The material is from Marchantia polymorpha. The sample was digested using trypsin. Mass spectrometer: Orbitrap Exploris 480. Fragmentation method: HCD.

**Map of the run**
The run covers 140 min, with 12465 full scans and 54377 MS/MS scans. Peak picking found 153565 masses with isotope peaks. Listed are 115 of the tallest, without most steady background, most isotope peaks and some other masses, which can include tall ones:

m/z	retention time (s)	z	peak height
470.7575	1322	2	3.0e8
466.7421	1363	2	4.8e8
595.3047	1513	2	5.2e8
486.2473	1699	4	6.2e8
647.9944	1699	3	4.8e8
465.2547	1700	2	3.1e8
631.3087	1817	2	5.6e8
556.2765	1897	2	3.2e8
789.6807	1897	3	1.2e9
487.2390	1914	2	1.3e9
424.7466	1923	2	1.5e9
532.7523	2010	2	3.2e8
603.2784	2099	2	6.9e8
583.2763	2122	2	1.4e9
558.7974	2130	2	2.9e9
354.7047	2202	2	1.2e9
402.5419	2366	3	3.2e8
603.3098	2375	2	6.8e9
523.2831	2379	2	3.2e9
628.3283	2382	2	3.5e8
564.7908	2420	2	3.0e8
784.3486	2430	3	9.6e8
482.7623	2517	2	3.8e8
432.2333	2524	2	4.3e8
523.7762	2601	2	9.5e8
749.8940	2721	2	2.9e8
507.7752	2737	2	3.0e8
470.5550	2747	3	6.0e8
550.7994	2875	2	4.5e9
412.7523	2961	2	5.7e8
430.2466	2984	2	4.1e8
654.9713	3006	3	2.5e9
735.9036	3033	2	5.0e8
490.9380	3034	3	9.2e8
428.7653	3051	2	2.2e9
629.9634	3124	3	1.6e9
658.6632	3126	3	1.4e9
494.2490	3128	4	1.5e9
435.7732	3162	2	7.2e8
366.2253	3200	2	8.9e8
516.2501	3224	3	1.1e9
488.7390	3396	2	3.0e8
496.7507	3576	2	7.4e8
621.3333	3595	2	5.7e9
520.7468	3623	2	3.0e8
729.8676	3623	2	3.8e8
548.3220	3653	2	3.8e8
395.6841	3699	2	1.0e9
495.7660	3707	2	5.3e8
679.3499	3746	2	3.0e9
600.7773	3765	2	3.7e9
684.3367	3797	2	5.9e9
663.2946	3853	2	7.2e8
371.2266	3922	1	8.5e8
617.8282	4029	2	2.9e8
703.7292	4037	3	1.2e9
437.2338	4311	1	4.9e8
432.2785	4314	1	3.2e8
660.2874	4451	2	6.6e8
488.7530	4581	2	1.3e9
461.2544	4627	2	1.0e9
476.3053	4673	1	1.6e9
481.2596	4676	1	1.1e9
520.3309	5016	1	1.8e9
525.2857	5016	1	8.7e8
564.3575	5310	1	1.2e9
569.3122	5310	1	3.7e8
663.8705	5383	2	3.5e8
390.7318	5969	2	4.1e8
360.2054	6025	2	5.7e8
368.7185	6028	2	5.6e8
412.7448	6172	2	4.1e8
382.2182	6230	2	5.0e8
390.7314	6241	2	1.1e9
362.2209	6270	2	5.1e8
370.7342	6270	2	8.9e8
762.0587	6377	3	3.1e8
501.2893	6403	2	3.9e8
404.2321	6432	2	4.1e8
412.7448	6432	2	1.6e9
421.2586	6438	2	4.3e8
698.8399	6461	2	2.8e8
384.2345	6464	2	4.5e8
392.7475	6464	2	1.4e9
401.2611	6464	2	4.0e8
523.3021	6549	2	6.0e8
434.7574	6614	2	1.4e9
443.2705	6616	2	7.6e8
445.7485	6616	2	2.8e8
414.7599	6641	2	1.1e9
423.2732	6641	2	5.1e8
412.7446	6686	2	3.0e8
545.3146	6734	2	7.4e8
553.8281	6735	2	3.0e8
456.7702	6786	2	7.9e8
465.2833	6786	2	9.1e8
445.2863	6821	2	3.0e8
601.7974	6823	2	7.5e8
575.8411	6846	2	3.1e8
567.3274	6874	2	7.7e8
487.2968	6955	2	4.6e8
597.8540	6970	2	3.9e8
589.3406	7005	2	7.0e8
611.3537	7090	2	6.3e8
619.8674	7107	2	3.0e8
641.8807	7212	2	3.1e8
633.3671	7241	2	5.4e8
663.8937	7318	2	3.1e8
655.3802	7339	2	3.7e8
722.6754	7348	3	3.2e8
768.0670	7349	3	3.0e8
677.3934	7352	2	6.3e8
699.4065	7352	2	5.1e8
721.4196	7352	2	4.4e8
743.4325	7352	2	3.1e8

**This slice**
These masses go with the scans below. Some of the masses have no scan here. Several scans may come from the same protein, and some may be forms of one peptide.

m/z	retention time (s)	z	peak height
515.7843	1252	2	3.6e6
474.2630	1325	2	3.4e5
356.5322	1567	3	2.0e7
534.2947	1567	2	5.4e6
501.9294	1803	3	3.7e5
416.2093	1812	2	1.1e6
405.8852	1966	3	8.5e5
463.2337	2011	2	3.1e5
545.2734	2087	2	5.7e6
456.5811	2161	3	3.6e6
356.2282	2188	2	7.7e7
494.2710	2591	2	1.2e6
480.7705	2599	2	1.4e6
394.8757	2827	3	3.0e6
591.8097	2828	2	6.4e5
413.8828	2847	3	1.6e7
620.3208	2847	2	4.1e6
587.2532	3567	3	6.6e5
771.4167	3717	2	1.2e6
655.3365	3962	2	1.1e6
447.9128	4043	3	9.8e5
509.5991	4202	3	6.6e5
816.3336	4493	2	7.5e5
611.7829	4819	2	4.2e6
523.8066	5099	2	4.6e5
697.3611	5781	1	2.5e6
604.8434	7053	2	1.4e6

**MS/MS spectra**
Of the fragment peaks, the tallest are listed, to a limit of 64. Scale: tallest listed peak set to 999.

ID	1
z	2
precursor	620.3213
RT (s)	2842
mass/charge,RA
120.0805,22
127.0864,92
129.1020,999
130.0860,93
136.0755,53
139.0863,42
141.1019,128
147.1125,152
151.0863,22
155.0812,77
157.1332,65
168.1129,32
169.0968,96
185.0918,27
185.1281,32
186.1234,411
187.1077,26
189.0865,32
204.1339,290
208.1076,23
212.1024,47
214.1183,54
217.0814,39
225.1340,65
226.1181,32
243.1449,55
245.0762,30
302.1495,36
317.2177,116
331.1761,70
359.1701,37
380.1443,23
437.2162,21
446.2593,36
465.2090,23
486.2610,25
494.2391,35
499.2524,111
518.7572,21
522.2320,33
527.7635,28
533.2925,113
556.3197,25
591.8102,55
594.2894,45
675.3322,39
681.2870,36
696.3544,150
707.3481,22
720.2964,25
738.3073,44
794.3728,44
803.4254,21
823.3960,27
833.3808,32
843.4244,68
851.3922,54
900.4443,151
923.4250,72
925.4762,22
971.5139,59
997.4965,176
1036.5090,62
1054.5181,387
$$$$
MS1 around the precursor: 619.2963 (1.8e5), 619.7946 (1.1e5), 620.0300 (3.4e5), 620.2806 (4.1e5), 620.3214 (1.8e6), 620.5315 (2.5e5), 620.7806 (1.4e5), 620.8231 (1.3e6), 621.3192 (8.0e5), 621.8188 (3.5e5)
Top hit: GKGPGFYSEIGK (very high)
Source protein: Uncharacterized protein (AXG93_461s1220, A0A176VF96)
Annotation: y1 +K (147.1125); y2 +G (204.1339); y3 +I (317.2177); y4 +E (446.2593); y5 +S (533.2925); y6 +Y (696.3544); y7 +F (843.4244); y8 +G (900.4443); y9 +P (997.4965); y9²⁺ (499.2524); y10 +G (1054.5181); y10²⁺ (527.7635); y11²⁺ +K (591.8102); b2 +GK (186.1234); b3 +G (243.1449); b7 (707.3481); b9 +SE (923.4250); b10 +I (1036.5090); b10²⁺ (518.7572); y1-H2O (129.1020); y1-NH3 (130.0860); y2-NH3 (187.1077); b2-H2O (168.1129); b2-NH3 (169.0968); b3-H2O (225.1340); b3-NH3 (226.1181); int. GP-CO (127.0864); int. GP (155.0812); int. SE-CO (189.0865); int. GPG (212.1024); int. SE (217.0814); int. PGF (302.1495); int. GPGF (359.1701); int. YSE (380.1443); int. PGFY (465.2090); int. PGFYSE (681.2870); immonium F (120.0805); immonium Y (136.0755)

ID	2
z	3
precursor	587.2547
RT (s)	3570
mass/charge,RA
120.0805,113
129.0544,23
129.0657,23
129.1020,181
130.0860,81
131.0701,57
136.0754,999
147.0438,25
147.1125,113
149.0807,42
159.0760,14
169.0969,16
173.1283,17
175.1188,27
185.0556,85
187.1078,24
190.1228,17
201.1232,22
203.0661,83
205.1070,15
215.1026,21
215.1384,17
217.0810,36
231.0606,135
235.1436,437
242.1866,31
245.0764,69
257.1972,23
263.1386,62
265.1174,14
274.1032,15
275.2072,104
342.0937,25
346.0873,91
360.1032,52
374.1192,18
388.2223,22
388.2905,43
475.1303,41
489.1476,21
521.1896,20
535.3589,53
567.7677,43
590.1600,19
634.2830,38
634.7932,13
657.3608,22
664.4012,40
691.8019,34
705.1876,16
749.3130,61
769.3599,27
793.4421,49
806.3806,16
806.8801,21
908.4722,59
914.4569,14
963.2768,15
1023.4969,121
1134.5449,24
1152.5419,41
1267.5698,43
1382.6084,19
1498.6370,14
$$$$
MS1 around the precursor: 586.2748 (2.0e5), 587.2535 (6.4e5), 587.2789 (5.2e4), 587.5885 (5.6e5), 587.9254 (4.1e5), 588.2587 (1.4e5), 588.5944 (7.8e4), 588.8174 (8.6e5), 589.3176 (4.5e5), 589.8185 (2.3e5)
Top hit: YVDDDEDDEEFLKK (very high)
Source protein: RanBP2-type domain-containing protein (AXG93_115s1750, A0A176W657)
Annotation: y1 +K (147.1125); y2 +K (275.2072); y3 +L (388.2905); y4 +F (535.3589); y5 +E (664.4012); y6 +E (793.4421); y7 +D (908.4722); y8 +D (1023.4969); y9 +E (1152.5419); y10 +D (1267.5698); y10²⁺ (634.2830); y11²⁺ +D (691.8019); y12²⁺ +D (749.3130); b2 +YV (263.1386); y1-H2O (129.1020); y1-NH3 (130.0860); y2-H2O (257.1972); y6-H2O²⁺ (388.2223); y9-H2O²⁺ (567.7677); a2 (235.1436); int. VD-CO (187.1078); int. DD-CO (203.0661); int. VD (215.1026); int. DE-CO (217.0810); int. DD (231.0606); int. LK (242.1866); int. DE (245.0764); int. DDE-H2O (342.0937); int. DDD (346.0873); int. DDE (360.1032); int. DEE (374.1192); int. DDDE (475.1303); int. EDDE (489.1476); int. DEEF (521.1896); immonium F (120.0805); immonium Y (136.0754)

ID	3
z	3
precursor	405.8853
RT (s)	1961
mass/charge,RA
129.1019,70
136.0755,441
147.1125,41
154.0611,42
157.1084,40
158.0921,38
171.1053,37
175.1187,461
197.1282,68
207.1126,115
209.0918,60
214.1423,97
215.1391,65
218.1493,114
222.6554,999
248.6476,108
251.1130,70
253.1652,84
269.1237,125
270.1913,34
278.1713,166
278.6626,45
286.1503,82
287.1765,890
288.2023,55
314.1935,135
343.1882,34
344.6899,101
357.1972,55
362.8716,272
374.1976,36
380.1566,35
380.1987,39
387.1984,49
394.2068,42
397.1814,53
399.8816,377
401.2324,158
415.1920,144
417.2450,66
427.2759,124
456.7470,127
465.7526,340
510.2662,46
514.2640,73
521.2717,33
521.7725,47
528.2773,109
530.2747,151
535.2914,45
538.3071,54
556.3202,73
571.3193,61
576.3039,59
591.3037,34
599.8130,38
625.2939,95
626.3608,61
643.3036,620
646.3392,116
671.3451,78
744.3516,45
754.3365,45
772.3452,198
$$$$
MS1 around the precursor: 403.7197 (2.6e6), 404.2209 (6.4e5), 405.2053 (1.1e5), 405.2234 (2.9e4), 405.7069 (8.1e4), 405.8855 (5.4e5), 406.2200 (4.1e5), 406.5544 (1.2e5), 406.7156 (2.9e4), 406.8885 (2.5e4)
Top hit: ERELDELRR (very high)
Source protein: RanBP2-type domain-containing protein (AXG93_115s1750, A0A176W657)
Annotation: y1 +R (175.1187); y3²⁺ +LR (222.6554); y4²⁺ +E (287.1765); y5²⁺ +D (344.6899); y6²⁺ +L (401.2324); y7²⁺ +E (465.7526); y8³⁺ +R (362.8716); b2 +ER (286.1503); b3 +E (415.1920); b4 +L (528.2773); b5 +D (643.3036); b6 +E (772.3452); b8²⁺ +LR (521.2717); y1-H2O (157.1084); y1-NH3 (158.0921); y2-NH3 (314.1935); y3-NH3 (427.2759); y3-NH3²⁺ (214.1423); y4-NH3 (556.3202); y4-H2O²⁺ (278.1713); y4-NH3²⁺ (278.6626); y5-NH3 (671.3451); y7-H2O²⁺ (456.7470); y8-NH3²⁺ (535.2914); b2-NH3 (269.1237); b3-H2O (397.1814); b4-H2O (510.2662); b5-H2O (625.2939); b6-H2O (754.3365); a3 (387.1984); a6 (744.3516); precursor-H2O³⁺ (399.8816); int. LR (270.1913); int. RELD (514.2640)

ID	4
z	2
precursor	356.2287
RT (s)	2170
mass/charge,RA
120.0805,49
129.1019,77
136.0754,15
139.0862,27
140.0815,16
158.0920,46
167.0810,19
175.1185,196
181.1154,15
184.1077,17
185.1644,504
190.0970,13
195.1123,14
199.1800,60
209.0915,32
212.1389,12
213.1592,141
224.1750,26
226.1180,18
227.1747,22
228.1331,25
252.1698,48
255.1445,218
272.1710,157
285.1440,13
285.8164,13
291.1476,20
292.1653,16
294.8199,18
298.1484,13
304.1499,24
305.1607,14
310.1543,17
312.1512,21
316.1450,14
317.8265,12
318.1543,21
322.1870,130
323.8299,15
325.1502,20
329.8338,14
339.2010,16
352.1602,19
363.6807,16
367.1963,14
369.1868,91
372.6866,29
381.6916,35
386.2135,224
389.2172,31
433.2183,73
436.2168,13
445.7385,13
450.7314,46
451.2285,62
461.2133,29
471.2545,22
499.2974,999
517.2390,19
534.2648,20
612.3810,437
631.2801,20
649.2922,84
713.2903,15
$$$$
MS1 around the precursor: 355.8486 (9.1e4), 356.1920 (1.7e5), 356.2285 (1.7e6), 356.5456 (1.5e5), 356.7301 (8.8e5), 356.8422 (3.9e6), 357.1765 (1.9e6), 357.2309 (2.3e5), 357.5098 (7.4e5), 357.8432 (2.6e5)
Top hit: VIAGVPR (very low)
Source protein: CRM domain-containing protein (AXG93_885s1030, A0A176WE55), if the peptide is right
Annotation: y1 +R (175.1185); y2 +P (272.1710); y5 +AGV (499.2974); y6 +I (612.3810); b2 +VI (213.1592); y1-NH3 (158.0920); y2-NH3 (255.1445); a2 (185.1644); int. AGV (228.1331)

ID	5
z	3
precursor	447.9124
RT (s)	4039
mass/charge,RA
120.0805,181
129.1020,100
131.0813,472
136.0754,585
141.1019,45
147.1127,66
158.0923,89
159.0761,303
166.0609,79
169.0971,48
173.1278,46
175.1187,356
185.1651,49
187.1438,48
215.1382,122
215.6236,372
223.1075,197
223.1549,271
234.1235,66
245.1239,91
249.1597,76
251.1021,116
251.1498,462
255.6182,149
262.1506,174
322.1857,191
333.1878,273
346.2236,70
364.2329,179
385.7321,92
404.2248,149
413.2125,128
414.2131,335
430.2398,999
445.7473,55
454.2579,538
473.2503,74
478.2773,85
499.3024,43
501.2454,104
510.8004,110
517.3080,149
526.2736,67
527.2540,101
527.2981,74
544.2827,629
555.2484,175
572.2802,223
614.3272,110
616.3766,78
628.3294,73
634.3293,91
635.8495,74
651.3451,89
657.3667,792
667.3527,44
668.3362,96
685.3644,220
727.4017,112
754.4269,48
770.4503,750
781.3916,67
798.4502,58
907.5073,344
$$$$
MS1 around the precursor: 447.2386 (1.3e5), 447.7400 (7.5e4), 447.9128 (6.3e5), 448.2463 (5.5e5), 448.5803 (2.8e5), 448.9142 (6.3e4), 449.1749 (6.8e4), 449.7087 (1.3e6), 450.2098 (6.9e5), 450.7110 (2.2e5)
Top hit: ASYLHLINPASR (very high)
Source protein: Uncharacterized protein (AXG93_461s1220, A0A176VF96)
Annotation: y1 +R (175.1187); y2 +S (262.1506); y3 +A (333.1878); y4 +P (430.2398); y4²⁺ (215.6236); y5 +N (544.2827); y6 +I (657.3667); y7 +L (770.4503); y7²⁺ (385.7321); y8 +H (907.5073); y8²⁺ (454.2579); y9²⁺ +L (510.8004); y11²⁺ +SY (635.8495); b2 +AS (159.0761); b5 +YLH (572.2802); b6 +L (685.3644); b7 +I (798.4502); y1-NH3 (158.0923); y2-NH3 (245.1239); y4-NH3 (413.2125); y5-H2O (526.2736); y5-NH3 (527.2540); y8-NH3²⁺ (445.7473); b6-H2O (667.3527); a2 (131.0813); int. PA-CO (141.1019); int. PA (169.0971); int. SY-CO (223.1075); int. LH-CO (223.1549); int. SY (251.1021); int. LH (251.1498); int. LHL (364.2329); int. YLH (414.2131); int. HLIN (478.2773); int. SYLH (501.2454); int. YLHL (527.2981); immonium Y (136.0754)

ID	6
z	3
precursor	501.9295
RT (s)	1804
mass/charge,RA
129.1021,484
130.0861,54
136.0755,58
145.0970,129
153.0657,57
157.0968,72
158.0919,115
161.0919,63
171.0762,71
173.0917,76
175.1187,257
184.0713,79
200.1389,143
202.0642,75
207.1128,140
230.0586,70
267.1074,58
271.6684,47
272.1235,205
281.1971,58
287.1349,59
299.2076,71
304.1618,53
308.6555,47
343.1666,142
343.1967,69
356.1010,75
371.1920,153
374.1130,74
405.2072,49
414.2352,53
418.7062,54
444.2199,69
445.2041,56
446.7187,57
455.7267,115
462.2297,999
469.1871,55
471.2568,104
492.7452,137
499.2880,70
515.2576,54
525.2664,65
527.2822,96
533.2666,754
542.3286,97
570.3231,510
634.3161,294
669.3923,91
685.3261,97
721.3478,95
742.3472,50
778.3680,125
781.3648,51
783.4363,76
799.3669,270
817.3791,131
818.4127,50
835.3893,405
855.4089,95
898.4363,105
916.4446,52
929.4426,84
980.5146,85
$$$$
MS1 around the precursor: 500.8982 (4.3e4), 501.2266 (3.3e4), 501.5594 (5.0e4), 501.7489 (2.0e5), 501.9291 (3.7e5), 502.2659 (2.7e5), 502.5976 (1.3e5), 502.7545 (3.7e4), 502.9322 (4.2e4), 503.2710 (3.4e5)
Top hit: AKVDGVVGGSTAGTER (very high)
Source protein: Uncharacterized protein (AXG93_4225s1200, A0A176WRR8)
Annotation: y1 +R (175.1187); y2 +E (304.1618); y3 +T (405.2072); y4 +G (462.2297); y5 +A (533.2666); y6 +T (634.3161); y7 +S (721.3478); y8 +G (778.3680); y9 +G (835.3893); b2 +AK (200.1389); b3 +V (299.2076); b4 +D (414.2352); b5 +G (471.2568); b6 +V (570.3231); b7 +V (669.3923); b9 +GG (783.4363); y1-NH3 (158.0919); y2-NH3 (287.1349); y4-H2O (444.2199); y4-NH3 (445.2041); y5-H2O (515.2576); y6-H2O²⁺ (308.6555); y9-H2O (817.3791); y10-H2O (916.4446); b3-H2O (281.1971); a6 (542.3286); int. GV-CO (129.1021); int. TA-CO (145.0970); int. GV (157.0968); int. TA (173.0917); int. VDG (272.1235); int. KVD (343.1967); int. VDGV (371.1920)

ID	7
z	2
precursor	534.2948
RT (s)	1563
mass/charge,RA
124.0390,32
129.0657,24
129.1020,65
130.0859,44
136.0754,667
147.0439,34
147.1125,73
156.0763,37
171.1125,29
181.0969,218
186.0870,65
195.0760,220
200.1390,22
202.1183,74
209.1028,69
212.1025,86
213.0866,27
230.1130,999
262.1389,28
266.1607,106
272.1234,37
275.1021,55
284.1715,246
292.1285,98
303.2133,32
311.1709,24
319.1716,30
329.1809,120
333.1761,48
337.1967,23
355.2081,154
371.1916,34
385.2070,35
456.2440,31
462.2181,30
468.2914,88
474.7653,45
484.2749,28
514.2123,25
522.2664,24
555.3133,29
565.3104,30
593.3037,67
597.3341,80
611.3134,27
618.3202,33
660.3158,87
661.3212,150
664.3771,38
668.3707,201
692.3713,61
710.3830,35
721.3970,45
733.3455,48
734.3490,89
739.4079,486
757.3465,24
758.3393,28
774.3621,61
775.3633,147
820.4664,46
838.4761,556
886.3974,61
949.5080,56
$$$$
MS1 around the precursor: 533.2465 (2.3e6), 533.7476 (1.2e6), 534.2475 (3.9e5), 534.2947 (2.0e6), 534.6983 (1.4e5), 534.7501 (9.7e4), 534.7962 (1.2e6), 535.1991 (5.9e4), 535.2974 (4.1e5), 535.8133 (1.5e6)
Top hit: TQVAAEIAHK (very high)
Source protein: Uncharacterized protein (AXG93_461s1220, A0A176VF96)
Annotation: y1 +K (147.1125); y2 +H (284.1715); y3 +A (355.2081); y4 +I (468.2914); y5 +E (597.3341); y6 +A (668.3707); y7 +A (739.4079); y8 +V (838.4761); b2 +TQ (230.1130); b3 +V (329.1809); y1-H2O (129.1020); y1-NH3 (130.0859); y2-H2O (266.1607); y3-H2O (337.1967); y7-H2O (721.3970); y8-H2O (820.4664); y9-NH3 (949.5080); y9-H2O²⁺ (474.7653); b2-H2O (212.1025); b2-NH3 (213.0866); b3-H2O (311.1709); a2 (202.1183); int. VA (171.1125); int. AH (209.1028); int. AAE (272.1234); int. VAAE (371.1916); int. AAEI (385.2070)
Likely co-fragmented peptide: YQNPTEADK (2+, m/z 533.25): y2 (262.1389); b2 (292.1285); y3 (333.1761); y4 (462.2181); y6 (660.3158); y7 (774.3621)

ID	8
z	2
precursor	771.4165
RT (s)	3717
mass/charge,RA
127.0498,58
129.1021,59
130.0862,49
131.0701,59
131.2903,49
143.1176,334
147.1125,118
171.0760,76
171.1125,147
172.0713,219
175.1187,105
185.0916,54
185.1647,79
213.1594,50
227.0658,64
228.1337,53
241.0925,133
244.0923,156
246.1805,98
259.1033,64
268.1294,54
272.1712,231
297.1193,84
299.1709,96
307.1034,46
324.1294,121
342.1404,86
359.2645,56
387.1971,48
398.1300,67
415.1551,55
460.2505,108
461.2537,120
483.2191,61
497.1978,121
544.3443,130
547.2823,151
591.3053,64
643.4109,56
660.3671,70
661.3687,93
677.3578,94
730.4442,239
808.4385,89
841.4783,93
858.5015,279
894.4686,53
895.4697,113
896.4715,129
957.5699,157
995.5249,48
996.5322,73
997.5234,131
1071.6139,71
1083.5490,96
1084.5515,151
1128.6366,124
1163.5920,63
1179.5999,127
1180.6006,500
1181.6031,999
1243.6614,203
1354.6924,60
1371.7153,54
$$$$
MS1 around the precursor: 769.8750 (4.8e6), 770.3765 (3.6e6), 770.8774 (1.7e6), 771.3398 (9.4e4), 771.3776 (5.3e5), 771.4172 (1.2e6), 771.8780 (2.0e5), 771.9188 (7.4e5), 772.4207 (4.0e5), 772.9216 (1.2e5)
Top hit: AVQDGNVQSVNALVK (very high)
Source protein: BTB domain-containing protein (AXG93_773s1250, A0A176WCP3)
Annotation: y1 +K (147.1125); y2 +V (246.1805); y3 +L (359.2645); y5 +NA (544.3443); y6 +V (643.4109); y7 +S (730.4442); y8 +Q (858.5015); y9 +V (957.5699); y10 +N (1071.6139); y11 +G (1128.6366); y12 +D (1243.6614); y13 +Q (1371.7153); b2 +AV (171.1125); b3 +Q (299.1709); y1-H2O (129.1021); y1-NH3 (130.0862); y8-NH3 (841.4783); y13-NH3 (1354.6924); y13-H2O²⁺ (677.3578); a2 (143.1176); int. QDGN (415.1551)
Likely co-fragmented peptide: GNSTPSTSFLSPSTR (2+, m/z 769.87): b2 (172.0713); y1 (175.1187); b3 (259.1033); y4 (460.2505); y5 (547.2823); y6 (660.3671); y8 (894.4686); y11 (1179.5999)

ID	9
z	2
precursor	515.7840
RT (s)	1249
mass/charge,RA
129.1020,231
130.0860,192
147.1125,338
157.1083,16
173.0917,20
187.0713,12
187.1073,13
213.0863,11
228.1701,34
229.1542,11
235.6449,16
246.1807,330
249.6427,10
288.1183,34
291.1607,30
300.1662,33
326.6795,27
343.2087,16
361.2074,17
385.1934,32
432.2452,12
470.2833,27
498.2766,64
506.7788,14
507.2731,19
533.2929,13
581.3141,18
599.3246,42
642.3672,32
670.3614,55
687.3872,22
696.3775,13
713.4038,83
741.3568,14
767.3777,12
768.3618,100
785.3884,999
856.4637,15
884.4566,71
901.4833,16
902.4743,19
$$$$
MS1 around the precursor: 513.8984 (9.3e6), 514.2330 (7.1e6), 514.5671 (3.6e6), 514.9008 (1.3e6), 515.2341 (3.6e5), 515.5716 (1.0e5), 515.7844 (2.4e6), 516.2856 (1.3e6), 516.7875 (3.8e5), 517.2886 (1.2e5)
Top hit: RNNITADVK (very high)
Source protein: Uncharacterized protein (AXG93_461s1220, A0A176VF96)
Annotation: y1 +K (147.1125); y2 +V (246.1807); y3 +D (361.2074); y4 +A (432.2452); y5 +T (533.2929); b3 +RNN (385.1934); b4 +I (498.2766); b4²⁺ (249.6427); b5 +T (599.3246); b5²⁺ (300.1662); b6 +A (670.3614); b7 +D (785.3884); b8 +V (884.4566); y1-H2O (129.1020); y1-NH3 (130.0860); y2-H2O (228.1701); y2-NH3 (229.1542); b5-H2O (581.3141); b5-H2O²⁺ (291.1607); b6-H2O²⁺ (326.6795); b7-H2O (767.3777); b7-NH3 (768.3618); a4 (470.2833); a6 (642.3672); a8 (856.4637); precursor-H2O²⁺ (506.7788); precursor-NH3²⁺ (507.2731); int. TA (173.0917); int. AD (187.0713); int. TAD (288.1183)

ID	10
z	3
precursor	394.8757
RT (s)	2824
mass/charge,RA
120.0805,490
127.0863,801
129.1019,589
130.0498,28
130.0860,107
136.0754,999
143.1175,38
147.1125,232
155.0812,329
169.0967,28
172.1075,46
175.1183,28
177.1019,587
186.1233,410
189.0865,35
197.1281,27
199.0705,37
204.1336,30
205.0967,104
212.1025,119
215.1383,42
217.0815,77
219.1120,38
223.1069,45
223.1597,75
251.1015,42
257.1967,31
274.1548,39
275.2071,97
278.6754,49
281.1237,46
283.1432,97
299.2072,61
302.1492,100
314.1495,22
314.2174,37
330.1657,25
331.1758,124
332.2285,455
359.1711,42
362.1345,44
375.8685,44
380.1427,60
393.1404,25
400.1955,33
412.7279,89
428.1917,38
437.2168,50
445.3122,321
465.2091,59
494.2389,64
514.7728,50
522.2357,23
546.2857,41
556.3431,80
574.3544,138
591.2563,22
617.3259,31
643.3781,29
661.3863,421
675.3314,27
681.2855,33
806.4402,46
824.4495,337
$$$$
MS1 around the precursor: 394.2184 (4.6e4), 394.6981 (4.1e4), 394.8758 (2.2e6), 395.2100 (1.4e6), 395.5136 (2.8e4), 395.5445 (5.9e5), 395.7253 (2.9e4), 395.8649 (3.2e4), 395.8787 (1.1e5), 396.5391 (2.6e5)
Top hit: GPGFYSEIGKK (very high)
Source protein: Uncharacterized protein (AXG93_461s1220, A0A176VF96)
Annotation: y1 +K (147.1125); y2 +K (275.2071); y3 +G (332.2285); y4 +I (445.3122); y4²⁺ (223.1597); y5 +E (574.3544); y6 +S (661.3863); y7 +Y (824.4495); y7²⁺ (412.7279); y9²⁺ +GF (514.7728); y10³⁺ +P (375.8685); b2 +GP (155.0812); b3 +G (212.1025); b4 +F (359.1711); b5 +Y (522.2357); y1-H2O (129.1019); y1-NH3 (130.0860); y2-H2O (257.1967); y3-H2O (314.2174); y5-H2O (556.3431); y5-H2O²⁺ (278.6754); y6-H2O (643.3781); y7-H2O (806.4402); b6-H2O (591.2563); a2 (127.0863); a4 (331.1758); a5 (494.2389); int. GF-CO (177.1019); int. GK (186.1233); int. SE-CO (189.0865); int. SE-H2O (199.0705); int. GF (205.0967); int. SE (217.0815); int. YS-CO (223.1069); int. YS (251.1015); int. IGK (299.2072); int. PGF (302.1492); int. SEI (330.1657); int. YSE-H2O (362.1345); int. YSE (380.1427); int. PGFY (465.2091); int. PGFYSE (681.2855); immonium F (120.0805); immonium Y (136.0754)

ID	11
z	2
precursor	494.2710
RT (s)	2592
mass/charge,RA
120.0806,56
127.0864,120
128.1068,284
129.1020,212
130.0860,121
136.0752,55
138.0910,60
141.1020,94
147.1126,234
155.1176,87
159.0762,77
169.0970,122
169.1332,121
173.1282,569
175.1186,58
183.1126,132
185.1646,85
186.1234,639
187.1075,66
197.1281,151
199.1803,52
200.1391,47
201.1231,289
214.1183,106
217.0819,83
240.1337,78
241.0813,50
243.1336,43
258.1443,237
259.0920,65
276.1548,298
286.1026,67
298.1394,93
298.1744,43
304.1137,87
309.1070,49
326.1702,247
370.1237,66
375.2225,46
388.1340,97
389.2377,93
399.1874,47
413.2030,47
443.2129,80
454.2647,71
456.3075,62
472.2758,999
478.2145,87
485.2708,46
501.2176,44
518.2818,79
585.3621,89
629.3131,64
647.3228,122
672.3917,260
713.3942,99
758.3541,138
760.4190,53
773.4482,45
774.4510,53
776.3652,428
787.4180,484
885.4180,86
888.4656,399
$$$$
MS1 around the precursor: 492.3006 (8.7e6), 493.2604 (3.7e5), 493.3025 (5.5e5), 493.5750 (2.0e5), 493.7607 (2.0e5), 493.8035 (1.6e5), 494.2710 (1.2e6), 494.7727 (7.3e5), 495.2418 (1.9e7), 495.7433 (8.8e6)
Top hit: VTDSLPVEK (very high)
Source protein: Uncharacterized protein (AXG93_4225s1200, A0A176WRR8)
Annotation: y1 +K (147.1126); y2 +E (276.1548); y3 +V (375.2225); y4 +P (472.2758); y5 +L (585.3621); y6 +S (672.3917); y7 +D (787.4180); y8 +T (888.4656); b2 +VT (201.1231); y1-H2O (129.1020); y1-NH3 (130.0860); y2-H2O (258.1443); y4-H2O (454.2647); b2-H2O (183.1126); b3-H2O (298.1394); a2 (173.1282); precursor-H2O²⁺ (485.2708); int. PV-CO (169.1332); int. PV (197.1281); int. TD (217.0819); int. TDS-H2O (286.1026); int. SLP (298.1744); int. TDS (304.1137); int. PVE (326.1702); int. DSLP (413.2030)
Likely co-fragmented peptide: NVEEELEK (2+, m/z 495.24): b2 (214.1183); y3 (389.2377); y4 (518.2818); y5 (647.3228); y6 (776.3652)

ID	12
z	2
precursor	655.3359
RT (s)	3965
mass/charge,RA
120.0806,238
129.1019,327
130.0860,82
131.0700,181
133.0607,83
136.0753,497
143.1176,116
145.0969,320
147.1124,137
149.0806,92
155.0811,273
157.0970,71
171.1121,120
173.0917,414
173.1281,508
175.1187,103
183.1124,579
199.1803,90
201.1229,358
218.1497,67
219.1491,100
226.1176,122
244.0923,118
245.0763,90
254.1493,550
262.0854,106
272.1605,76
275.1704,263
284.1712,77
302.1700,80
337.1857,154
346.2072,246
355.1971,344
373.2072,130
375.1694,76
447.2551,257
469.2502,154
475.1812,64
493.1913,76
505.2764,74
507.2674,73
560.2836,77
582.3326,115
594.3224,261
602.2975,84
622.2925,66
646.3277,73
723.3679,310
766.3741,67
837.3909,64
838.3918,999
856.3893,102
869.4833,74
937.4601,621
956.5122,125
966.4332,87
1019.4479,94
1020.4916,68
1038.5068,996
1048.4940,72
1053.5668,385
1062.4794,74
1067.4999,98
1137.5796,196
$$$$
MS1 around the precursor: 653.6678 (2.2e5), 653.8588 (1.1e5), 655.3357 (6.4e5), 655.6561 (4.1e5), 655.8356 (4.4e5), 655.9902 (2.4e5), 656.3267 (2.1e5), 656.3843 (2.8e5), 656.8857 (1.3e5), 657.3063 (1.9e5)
Top hit: ATVTVDEFTAGAK (very high)
Source protein: Uncharacterized protein (AXG93_461s1220, A0A176VF96)
Annotation: y1 +K (147.1124); y2 +A (218.1497); y3 +G (275.1704); y4 +A (346.2072); y5 +T (447.2551); y6 +F (594.3224); y7 +E (723.3679); y8 +D (838.3918); y9 +V (937.4601); y10 +T (1038.5068); y11 +V (1137.5796); b2 +AT (173.0917); b3 +V (272.1605); b4 +T (373.2072); y1-H2O (129.1019); y1-NH3 (130.0860); y2-NH3 (201.1229); y10-H2O (1020.4916); y11-H2O²⁺ (560.2836); b2-H2O (155.0811); b3-H2O (254.1493); b4-H2O (355.1971); a2 (145.0969); precursor-H2O²⁺ (646.3277); int. DE (245.0763); int. TVT (302.1700); int. DEFT (493.1913); immonium F (120.0806)

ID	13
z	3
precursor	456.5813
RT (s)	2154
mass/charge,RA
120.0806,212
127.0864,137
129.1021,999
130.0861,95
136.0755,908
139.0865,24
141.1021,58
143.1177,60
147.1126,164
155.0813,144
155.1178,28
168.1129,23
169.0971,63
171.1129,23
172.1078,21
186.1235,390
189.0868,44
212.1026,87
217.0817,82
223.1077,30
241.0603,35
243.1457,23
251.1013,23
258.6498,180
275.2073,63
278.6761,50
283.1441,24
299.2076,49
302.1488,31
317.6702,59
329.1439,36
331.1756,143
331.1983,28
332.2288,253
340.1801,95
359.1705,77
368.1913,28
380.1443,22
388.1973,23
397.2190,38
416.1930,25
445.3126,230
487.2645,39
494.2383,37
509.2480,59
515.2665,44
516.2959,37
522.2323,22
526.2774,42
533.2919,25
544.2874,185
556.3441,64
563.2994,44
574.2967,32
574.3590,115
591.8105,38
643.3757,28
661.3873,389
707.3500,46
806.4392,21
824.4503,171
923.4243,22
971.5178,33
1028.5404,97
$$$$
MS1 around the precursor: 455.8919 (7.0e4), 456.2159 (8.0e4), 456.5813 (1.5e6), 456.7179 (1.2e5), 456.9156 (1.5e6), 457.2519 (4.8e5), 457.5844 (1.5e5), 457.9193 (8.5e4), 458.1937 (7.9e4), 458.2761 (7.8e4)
Against scan 1, the neutral mass is about 128.09 Da heavier. The peaks in common include that scan's b2, b3, b7, b9 and y1. Shifted by that mass: scan 1's y2 to 332.2288 (y3 here), y3 to 445.3126 (y4 here), y4 to 574.3590 (y5 here), y5 to 661.3873 (y6 here), y6 to 824.4503 (y7 here).
Top hit: GKGPGFYSEIGKK (very high)
Source protein: Uncharacterized protein (AXG93_461s1220, A0A176VF96)
Annotation: y1 +K (147.1126); y2 +K (275.2073); y3 +G (332.2288); y4 +I (445.3126); y5 +E (574.3590); y6 +S (661.3873); y6²⁺ (331.1983); y7 +Y (824.4503); y8 +F (971.5178); y9 +G (1028.5404); y10²⁺ +P (563.2994); y11²⁺ +G (591.8105); b2 +GK (186.1235); b3 +G (243.1457); b5 +PG (397.2190); b6 +F (544.2874); b7 +Y (707.3500); b9 +SE (923.4243); y1-H2O (129.1021); y1-NH3 (130.0861); y5-H2O (556.3441); y5-H2O²⁺ (278.6761); y6-H2O (643.3757); y7-H2O (806.4392); b2-H2O (168.1129); b2-NH3 (169.0971); b6-H2O (526.2774); a6 (516.2959); int. GP-CO (127.0864); int. IG-CO (143.1177); int. GP (155.0813); int. IG (171.1129); int. SE-CO (189.0868); int. GPG (212.1026); int. SE (217.0817); int. YS-CO (223.1077); int. YS (251.1013); int. IGK (299.2076); int. PGF (302.1488); int. GPGF (359.1705); int. YSE (380.1443); immonium F (120.0806); immonium Y (136.0755)

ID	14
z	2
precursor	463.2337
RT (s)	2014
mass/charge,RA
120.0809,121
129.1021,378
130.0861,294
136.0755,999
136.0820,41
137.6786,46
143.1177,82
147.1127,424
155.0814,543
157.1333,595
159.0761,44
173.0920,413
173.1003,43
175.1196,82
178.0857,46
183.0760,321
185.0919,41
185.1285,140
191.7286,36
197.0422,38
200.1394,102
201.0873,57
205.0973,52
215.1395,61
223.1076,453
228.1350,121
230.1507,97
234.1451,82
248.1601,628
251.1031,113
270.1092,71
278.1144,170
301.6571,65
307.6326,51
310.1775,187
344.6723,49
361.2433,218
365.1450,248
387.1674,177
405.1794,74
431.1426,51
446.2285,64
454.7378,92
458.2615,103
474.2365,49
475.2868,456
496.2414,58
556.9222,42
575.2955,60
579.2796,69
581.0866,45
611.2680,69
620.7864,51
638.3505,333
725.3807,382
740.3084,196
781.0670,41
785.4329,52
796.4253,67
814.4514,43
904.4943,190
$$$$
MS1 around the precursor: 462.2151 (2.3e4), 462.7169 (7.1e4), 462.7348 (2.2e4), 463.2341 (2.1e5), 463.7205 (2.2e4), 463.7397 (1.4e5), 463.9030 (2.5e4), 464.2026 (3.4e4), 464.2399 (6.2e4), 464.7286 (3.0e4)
Top hit: EASYNITK (very high)
Source protein: BTB domain-containing protein (AXG93_773s1250, A0A176WCP3)
Annotation: y1 +K (147.1127); y2 +T (248.1601); y3 +I (361.2433); y4 +N (475.2868); y5 +Y (638.3505); y6 +S (725.3807); y7 +A (796.4253); b2 +EA (201.0873); y1-H2O (129.1021); y1-NH3 (130.0861); y2-H2O (230.1507); y4-NH3 (458.2615); b2-H2O (183.0760); b3-H2O (270.1092); a2 (173.0920); int. AS (159.0761); int. NI-CO (200.1394); int. IT (215.1395); int. SY-CO (223.1076); int. NI (228.1350); int. SY (251.1031); int. YN (278.1144); int. SYN (365.1450); immonium Y (136.0755)

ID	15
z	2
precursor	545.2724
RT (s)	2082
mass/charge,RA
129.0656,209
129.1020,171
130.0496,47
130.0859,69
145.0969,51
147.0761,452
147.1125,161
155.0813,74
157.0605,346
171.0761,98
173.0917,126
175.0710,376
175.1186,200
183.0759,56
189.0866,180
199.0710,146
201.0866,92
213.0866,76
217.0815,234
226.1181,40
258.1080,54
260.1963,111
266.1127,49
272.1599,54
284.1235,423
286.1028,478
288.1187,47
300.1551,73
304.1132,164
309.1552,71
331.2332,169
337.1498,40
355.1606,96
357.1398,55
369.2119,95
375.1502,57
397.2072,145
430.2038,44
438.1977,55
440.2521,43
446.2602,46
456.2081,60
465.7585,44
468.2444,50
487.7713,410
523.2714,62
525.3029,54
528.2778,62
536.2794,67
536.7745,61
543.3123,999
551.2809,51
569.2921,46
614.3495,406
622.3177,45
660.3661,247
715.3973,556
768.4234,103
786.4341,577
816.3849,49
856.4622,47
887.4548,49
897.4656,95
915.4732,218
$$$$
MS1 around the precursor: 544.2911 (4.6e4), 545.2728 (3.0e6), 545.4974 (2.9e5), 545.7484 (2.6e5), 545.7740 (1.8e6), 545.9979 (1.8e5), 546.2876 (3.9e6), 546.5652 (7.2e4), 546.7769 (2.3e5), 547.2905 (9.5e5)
Top hit: SSEATAPDALK (very high)
Source protein: Uncharacterized protein (AXG93_3253s1030, A0A176WPJ4)
Annotation: y1 +K (147.1125); y2 +L (260.1963); y3 +A (331.2332); y4 +D (446.2602); y5 +P (543.3123); y5²⁺ (272.1599); y6 +A (614.3495); y7 +T (715.3973); y8 +A (786.4341); y9 +E (915.4732); b2 +SS (175.0710); b3 +E (304.1132); b4 +A (375.1502); y1-H2O (129.1020); y1-NH3 (130.0859); y5-H2O (525.3029); y8-H2O (768.4234); y9-H2O (897.4656); b2-H2O (157.0605); b3-H2O (286.1028); b4-H2O (357.1398); a2 (147.0761); int. AT-CO (145.0969); int. AT-H2O (155.0813); int. AT (173.0917); int. EA-H2O (183.0759); int. SE-CO (189.0866); int. SE-H2O (199.0710); int. EA (201.0866); int. PD (213.0866); int. SE (217.0815); int. APD (284.1235); int. SEA (288.1187); int. DAL (300.1551); int. APDA (355.1606); int. PDAL (397.2072)

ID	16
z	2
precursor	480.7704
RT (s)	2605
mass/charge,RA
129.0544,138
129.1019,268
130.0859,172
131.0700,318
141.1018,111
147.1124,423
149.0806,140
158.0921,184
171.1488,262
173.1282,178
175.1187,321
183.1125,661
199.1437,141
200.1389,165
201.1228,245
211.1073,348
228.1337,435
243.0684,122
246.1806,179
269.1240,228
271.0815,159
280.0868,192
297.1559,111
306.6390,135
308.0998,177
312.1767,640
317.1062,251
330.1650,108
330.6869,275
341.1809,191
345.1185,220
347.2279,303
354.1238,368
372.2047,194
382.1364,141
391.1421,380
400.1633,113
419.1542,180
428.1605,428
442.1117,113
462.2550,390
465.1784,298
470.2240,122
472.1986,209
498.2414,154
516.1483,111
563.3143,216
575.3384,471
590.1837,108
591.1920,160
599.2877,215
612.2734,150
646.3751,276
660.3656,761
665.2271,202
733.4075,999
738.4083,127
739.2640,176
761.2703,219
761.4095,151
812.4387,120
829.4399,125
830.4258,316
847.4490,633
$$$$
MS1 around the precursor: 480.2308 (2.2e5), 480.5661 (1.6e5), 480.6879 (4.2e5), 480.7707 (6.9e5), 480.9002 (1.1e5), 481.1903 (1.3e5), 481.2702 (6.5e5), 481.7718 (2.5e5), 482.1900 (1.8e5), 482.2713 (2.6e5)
Top hit: LNSALDTVK (very high)
Source protein: methylenetetrahydrofolate reductase (NADH) (AXG93_544s1010, A0A176VGK9)
Annotation: y1 +K (147.1124); y2 +V (246.1806); y3 +T (347.2279); y4 +D (462.2550); y5 +L (575.3384); y6 +A (646.3751); y7 +S (733.4075); y8 +N (847.4490); b2 +LN (228.1337); y1-H2O (129.1019); y1-NH3 (130.0859); y8-H2O (829.4399); y8-NH3 (830.4258); b2-NH3 (211.1073); b3-H2O (297.1559); a2 (200.1389); int. LDT (330.1650)

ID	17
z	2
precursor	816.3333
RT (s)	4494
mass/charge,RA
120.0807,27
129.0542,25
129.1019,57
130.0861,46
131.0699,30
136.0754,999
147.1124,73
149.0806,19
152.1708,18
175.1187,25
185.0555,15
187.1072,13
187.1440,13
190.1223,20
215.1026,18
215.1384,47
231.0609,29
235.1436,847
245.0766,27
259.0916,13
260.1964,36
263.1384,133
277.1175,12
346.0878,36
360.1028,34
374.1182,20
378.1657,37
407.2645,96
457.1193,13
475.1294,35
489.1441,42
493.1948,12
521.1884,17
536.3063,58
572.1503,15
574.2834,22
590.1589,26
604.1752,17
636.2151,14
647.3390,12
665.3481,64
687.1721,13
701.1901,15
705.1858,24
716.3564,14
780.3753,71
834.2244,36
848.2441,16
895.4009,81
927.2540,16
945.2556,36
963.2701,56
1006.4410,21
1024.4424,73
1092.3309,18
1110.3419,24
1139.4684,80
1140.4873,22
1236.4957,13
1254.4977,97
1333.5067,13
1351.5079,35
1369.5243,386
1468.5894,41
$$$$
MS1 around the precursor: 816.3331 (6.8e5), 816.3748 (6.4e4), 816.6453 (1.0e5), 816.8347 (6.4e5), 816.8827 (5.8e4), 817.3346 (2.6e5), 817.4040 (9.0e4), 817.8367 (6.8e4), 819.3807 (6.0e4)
Compared with scan 2, the neutral mass is about 128.09 Da lighter. Shared peaks include scan 2's b2 and y1. Moved by the same mass: that scan's y3 to 260.1964 (y2 here), y4 to 407.2645 (y3 here), y5 to 536.3063 (y4 here), y6 to 665.3481 (y5 here), y7 to 780.3753 (y6 here).
Top hit: YVDDDEDDEEFLK (very high)
Source protein: RanBP2-type domain-containing protein (AXG93_115s1750, A0A176W657)
Annotation: y1 +K (147.1124); y2 +L (260.1964); y3 +F (407.2645); y4 +E (536.3063); y5 +E (665.3481); y6 +D (780.3753); y7 +D (895.4009); y8 +E (1024.4424); y9 +D (1139.4684); y10 +D (1254.4977); y11 +D (1369.5243); y12 +V (1468.5894); b2 +YV (263.1384); b3 +D (378.1657); b4 +D (493.1948); y1-H2O (129.1019); y1-NH3 (130.0861); y5-H2O (647.3390); y8-H2O (1006.4410); y10-H2O (1236.4957); y11-H2O (1351.5079); a2 (235.1436); int. VD-CO (187.1072); int. VD (215.1026); int. DD (231.0609); int. DE (245.0766); int. EE (259.0916); int. EF (277.1175); int. DDD (346.0878); int. DDE (360.1028); int. DEE (374.1182); int. DDDE (475.1294); int. EDDE (489.1441); int. DEEF (521.1884); immonium F (120.0807); immonium Y (136.0754)

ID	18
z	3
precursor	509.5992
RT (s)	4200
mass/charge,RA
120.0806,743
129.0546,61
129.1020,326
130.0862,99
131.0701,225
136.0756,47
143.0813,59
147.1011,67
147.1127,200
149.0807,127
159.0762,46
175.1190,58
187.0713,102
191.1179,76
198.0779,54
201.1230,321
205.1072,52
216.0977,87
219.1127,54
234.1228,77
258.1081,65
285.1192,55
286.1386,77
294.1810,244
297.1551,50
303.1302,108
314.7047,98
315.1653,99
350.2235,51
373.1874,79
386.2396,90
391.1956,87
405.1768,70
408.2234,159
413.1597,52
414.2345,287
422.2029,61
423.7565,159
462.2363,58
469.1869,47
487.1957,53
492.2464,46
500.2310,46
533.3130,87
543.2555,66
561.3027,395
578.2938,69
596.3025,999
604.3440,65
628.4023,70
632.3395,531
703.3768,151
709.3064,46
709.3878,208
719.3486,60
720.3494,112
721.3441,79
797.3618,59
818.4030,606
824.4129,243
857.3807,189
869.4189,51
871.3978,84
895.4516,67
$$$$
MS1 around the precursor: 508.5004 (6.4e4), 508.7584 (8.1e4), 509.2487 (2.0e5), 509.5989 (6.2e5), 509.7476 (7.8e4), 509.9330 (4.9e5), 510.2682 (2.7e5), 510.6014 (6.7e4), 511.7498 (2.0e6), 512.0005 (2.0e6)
Top hit: KGEVFAADISTNFK (very high)
Source protein: Uncharacterized protein (AXG93_461s1220, A0A176VF96)
Annotation: y1 +K (147.1127); y2 +F (294.1810); y3 +N (408.2234); y5 +ST (596.3025); y6 +I (709.3878); y7 +D (824.4129); y8 +A (895.4516); b3 +KGE (315.1653); b4 +V (414.2345); b5 +F (561.3027); b6 +A (632.3395); b7 +A (703.3768); b8 +D (818.4030); y1-H2O (129.1020); y1-NH3 (130.0862); y3-NH3 (391.1956); y4-NH3 (492.2464); y5-H2O (578.2938); b3-H2O (297.1551); b3-H2O²⁺ (149.0807); a4 (386.2396); a6 (604.3440); int. AA (143.0813); int. GE-CO (159.0762); int. GE (187.0713); int. FA-CO (191.1179); int. IS (201.1230); int. TN (216.0977); int. FA (219.1127); int. AAD (258.1081); int. STN-H2O (285.1192); int. GEV (286.1386); int. STN (303.1302); int. FAAD (405.1768); immonium F (120.0806)

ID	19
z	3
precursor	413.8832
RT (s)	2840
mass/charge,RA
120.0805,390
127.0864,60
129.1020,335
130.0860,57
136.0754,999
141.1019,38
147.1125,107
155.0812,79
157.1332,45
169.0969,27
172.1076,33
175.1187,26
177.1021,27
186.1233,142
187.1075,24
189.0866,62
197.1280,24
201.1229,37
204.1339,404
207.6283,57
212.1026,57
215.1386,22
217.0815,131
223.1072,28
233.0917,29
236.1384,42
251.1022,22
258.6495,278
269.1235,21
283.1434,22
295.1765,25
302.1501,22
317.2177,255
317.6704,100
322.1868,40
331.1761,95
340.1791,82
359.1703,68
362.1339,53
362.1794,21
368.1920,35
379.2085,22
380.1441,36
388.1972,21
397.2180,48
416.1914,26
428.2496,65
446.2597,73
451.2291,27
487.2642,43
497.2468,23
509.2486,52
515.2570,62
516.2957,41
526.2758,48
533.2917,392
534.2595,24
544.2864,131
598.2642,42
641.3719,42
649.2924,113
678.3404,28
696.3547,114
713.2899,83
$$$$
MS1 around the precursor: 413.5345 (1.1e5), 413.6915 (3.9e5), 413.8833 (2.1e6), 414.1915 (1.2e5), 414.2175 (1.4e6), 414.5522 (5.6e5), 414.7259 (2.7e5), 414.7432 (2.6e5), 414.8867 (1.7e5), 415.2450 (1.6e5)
The same neutral mass as scan 1, in a different charge state and at about the same time. Shared peaks include that scan's b2, y1, y2, y3, y4, y5 and y6.
Top hit: GKGPGFYSEIGK (very high)
Source protein: Uncharacterized protein (AXG93_461s1220, A0A176VF96)
Annotation: y1 +K (147.1125); y2 +G (204.1339); y3 +I (317.2177); y4 +E (446.2597); y5 +S (533.2917); y6 +Y (696.3547); b2 +GK (186.1233); b5 +GPG (397.2180); b6 +F (544.2864); y1-H2O (129.1020); y1-NH3 (130.0860); y2-NH3 (187.1075); y4-H2O (428.2496); y6-H2O (678.3404); b2-NH3 (169.0969); b4-H2O (322.1868); b5-H2O (379.2085); b6-H2O (526.2758); a6 (516.2957); int. GP-CO (127.0864); int. GP (155.0812); int. SE-CO (189.0866); int. GPG (212.1026); int. SE (217.0815); int. YS-CO (223.1072); int. YS-H2O (233.0917); int. YS (251.1022); int. PGF (302.1501); int. GPGF (359.1703); int. YSE-H2O (362.1339); int. YSE (380.1441); immonium F (120.0805); immonium Y (136.0754)

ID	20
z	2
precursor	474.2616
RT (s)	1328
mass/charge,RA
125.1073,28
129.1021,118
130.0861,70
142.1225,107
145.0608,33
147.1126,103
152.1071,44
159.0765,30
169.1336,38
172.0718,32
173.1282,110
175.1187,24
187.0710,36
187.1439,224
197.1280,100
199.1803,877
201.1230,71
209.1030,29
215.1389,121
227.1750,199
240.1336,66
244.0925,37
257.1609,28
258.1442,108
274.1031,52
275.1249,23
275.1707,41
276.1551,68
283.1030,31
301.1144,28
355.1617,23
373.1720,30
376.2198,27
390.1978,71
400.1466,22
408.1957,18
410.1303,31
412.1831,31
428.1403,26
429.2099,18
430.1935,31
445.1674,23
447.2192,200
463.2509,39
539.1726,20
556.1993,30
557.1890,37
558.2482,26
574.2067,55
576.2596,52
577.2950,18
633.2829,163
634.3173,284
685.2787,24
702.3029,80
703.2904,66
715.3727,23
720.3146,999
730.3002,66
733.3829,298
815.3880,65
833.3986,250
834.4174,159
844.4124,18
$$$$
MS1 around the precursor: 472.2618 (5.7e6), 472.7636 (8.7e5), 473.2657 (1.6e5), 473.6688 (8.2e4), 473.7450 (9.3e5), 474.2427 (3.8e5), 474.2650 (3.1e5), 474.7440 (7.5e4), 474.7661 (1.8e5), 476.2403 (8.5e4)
Top hit: LTVGNSTQK (very high)
Source protein: Uncharacterized protein (AXG93_3911s1610, A0A176W356)
Annotation: y1 +K (147.1126); y2 +Q (275.1707); y3 +T (376.2198); y4 +S (463.2509); y5 +N (577.2950); y6 +G (634.3173); y7 +V (733.3829); b2 +LT (215.1389); y1-H2O (129.1021); y1-NH3 (130.0861); y2-H2O (257.1609); y2-NH3 (258.1442); y7-H2O (715.3727); b2-H2O (197.1280); a2 (187.1439)

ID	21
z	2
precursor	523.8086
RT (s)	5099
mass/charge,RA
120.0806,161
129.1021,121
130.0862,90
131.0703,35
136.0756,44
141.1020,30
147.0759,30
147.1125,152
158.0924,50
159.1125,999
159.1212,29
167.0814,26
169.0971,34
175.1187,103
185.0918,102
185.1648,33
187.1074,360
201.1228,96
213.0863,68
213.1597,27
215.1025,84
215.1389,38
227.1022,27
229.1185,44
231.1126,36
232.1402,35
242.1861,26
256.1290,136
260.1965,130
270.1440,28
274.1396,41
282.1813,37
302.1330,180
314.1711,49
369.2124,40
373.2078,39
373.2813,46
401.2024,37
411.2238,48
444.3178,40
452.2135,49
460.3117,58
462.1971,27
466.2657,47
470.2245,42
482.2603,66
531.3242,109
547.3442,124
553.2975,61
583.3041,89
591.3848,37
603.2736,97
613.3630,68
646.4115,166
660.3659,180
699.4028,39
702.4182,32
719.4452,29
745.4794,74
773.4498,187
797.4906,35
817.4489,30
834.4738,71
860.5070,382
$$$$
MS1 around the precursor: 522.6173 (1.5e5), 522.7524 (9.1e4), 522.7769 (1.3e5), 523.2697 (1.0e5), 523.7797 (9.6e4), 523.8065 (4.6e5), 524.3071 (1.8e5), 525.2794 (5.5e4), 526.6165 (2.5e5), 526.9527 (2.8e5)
Top hit: SVDVVSSLLK (very high)
Source protein: BTB domain-containing protein (AXG93_773s1250, A0A176WCP3)
Annotation: y1 +K (147.1125); y2 +L (260.1965); y3 +L (373.2813); y4 +S (460.3117); y5 +S (547.3442); y6 +V (646.4115); y7 +V (745.4794); y8 +D (860.5070); b2 +SV (187.1074); b3 +D (302.1330); b4 +V (401.2024); y1-H2O (129.1021); y1-NH3 (130.0862); y2-H2O (242.1861); b2-H2O (169.0971); b5-H2O (482.2603); a2 (159.1125); a3 (274.1396); a4 (373.2078); int. SL (201.1228); int. VD (215.1025); int. VDV (314.1711)
Likely co-fragmented peptide: DPDQFALLK (2+, m/z 523.78): b2 (213.0863); y4 (444.3178); y5 (591.3848); y6 (719.4452); y7 (834.4738)

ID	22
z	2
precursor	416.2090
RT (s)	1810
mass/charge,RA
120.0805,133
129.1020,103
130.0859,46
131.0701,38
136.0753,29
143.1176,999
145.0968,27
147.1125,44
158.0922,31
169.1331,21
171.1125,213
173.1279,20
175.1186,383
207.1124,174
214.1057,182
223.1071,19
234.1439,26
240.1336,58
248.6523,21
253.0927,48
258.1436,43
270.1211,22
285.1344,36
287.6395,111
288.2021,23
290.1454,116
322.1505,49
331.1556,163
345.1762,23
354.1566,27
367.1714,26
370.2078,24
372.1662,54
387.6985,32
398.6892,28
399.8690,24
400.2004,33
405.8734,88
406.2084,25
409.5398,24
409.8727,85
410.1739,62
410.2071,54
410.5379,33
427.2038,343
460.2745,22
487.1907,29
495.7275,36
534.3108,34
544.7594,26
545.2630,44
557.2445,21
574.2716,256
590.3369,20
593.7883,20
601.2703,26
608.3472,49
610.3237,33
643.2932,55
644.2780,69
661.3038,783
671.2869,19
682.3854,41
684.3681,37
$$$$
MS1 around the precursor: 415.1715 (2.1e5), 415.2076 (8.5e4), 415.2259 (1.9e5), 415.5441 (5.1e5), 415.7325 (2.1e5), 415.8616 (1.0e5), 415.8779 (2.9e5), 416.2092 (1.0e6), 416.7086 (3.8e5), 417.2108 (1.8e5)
Top hit: GLSFHDR (very high)
Source protein: Tubby C-terminal domain-containing protein (AXG93_107s1010, A0A176WI07)
Annotation: y1 +R (175.1186); y2 +D (290.1454); y3 +H (427.2038); y4 +F (574.2716); y4²⁺ (287.6395); y5 +S (661.3038); y5²⁺ (331.1556); y6²⁺ +L (387.6985); b2 +GL (171.1125); b3 +S (258.1436); y1-NH3 (158.0922); y3-NH3 (410.1739); y4-NH3 (557.2445); y5-H2O (643.2932); y5-NH3 (644.2780); y5-H2O²⁺ (322.1505); b3-H2O (240.1336); a2 (143.1176); int. HD (253.0927); int. FH (285.1344); int. SFH-H2O (354.1566); int. SFH (372.1662); int. SFHD (487.1907); immonium F (120.0805)

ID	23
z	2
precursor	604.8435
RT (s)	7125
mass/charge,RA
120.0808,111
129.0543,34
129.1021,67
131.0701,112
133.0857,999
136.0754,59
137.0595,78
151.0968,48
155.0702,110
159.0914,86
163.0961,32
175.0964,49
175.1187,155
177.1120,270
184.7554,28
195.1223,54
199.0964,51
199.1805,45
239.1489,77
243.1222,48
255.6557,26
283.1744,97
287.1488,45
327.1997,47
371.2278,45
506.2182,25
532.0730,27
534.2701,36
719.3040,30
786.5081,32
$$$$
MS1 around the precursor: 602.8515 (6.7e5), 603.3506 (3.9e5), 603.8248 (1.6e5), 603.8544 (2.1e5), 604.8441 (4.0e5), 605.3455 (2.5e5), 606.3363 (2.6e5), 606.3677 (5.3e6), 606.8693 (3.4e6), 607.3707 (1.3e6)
Top hit: not identified

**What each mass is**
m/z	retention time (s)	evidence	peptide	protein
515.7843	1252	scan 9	RNNITADVK	Uncharacterized protein (A0A176VF96)
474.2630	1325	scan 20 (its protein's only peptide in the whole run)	LTVGNSTQK	Uncharacterized protein (A0A176W356) (rests on one peptide)
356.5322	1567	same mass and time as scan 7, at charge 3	TQVAAEIAHK	Uncharacterized protein (A0A176VF96)
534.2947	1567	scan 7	TQVAAEIAHK	Uncharacterized protein (A0A176VF96)
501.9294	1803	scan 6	AKVDGVVGGSTAGTER	Uncharacterized protein (A0A176WRR8)
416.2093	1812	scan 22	GLSFHDR	Tubby C-terminal domain-containing protein (A0A176WI07)
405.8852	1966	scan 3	ERELDELRR	RanBP2-type domain-containing protein (A0A176W657)
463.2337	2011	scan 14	EASYNITK	BTB domain-containing protein (A0A176WCP3)
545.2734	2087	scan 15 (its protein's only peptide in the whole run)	SSEATAPDALK	Uncharacterized protein (A0A176WPJ4) (rests on one peptide)
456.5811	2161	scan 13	GKGPGFYSEIGKK	Uncharacterized protein (A0A176VF96)
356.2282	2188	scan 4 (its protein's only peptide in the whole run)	VIAGVPR (only a guess)	CRM domain-containing protein (A0A176WE55), if the peptide is right (rests on one peptide)
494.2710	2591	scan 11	VTDSLPVEK	Uncharacterized protein (A0A176WRR8)
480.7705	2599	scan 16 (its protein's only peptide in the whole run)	LNSALDTVK	methylenetetrahydrofolate reductase (NADH) (A0A176VGK9) (rests on one peptide)
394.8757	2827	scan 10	GPGFYSEIGKK	Uncharacterized protein (A0A176VF96)
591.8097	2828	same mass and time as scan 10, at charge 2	GPGFYSEIGKK	Uncharacterized protein (A0A176VF96)
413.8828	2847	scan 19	GKGPGFYSEIGK	Uncharacterized protein (A0A176VF96)
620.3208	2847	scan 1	GKGPGFYSEIGK	Uncharacterized protein (A0A176VF96)
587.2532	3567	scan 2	YVDDDEDDEEFLKK	RanBP2-type domain-containing protein (A0A176W657)
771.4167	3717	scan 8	AVQDGNVQSVNALVK	BTB domain-containing protein (A0A176WCP3)
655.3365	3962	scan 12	ATVTVDEFTAGAK	Uncharacterized protein (A0A176VF96)
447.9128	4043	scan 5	ASYLHLINPASR	Uncharacterized protein (A0A176VF96)
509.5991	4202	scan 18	KGEVFAADISTNFK	Uncharacterized protein (A0A176VF96)
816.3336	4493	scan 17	YVDDDEDDEEFLK	RanBP2-type domain-containing protein (A0A176W657)
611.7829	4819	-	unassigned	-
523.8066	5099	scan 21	SVDVVSSLLK	BTB domain-containing protein (A0A176WCP3)
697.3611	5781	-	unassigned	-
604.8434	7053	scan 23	unassigned	-

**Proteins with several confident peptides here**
- Scans 1, 5, 7, 9, 10, 12, 13, 18 and 19: 8 peptides of Uncharacterized protein (AXG93_461s1220, A0A176VF96). These scans cover residues 2-14, 58-80, 89-101 and 194-215 of its 286 residues.
- Scans 2, 3 and 17: 3 peptides of RanBP2-type domain-containing protein (AXG93_115s1750, A0A176W657). These scans cover residues 165-173 and 692-705 of its 851 residues.
- Scans 6 and 11: 2 peptides of Uncharacterized protein (AXG93_4225s1200, A0A176WRR8). These scans cover residues 22-37 and 146-154 of its 528 residues.
- Scans 8, 14 and 21: 3 peptides of BTB domain-containing protein (AXG93_773s1250, A0A176WCP3). These scans cover residues 32-46, 110-119 and 272-279 of its 389 residues.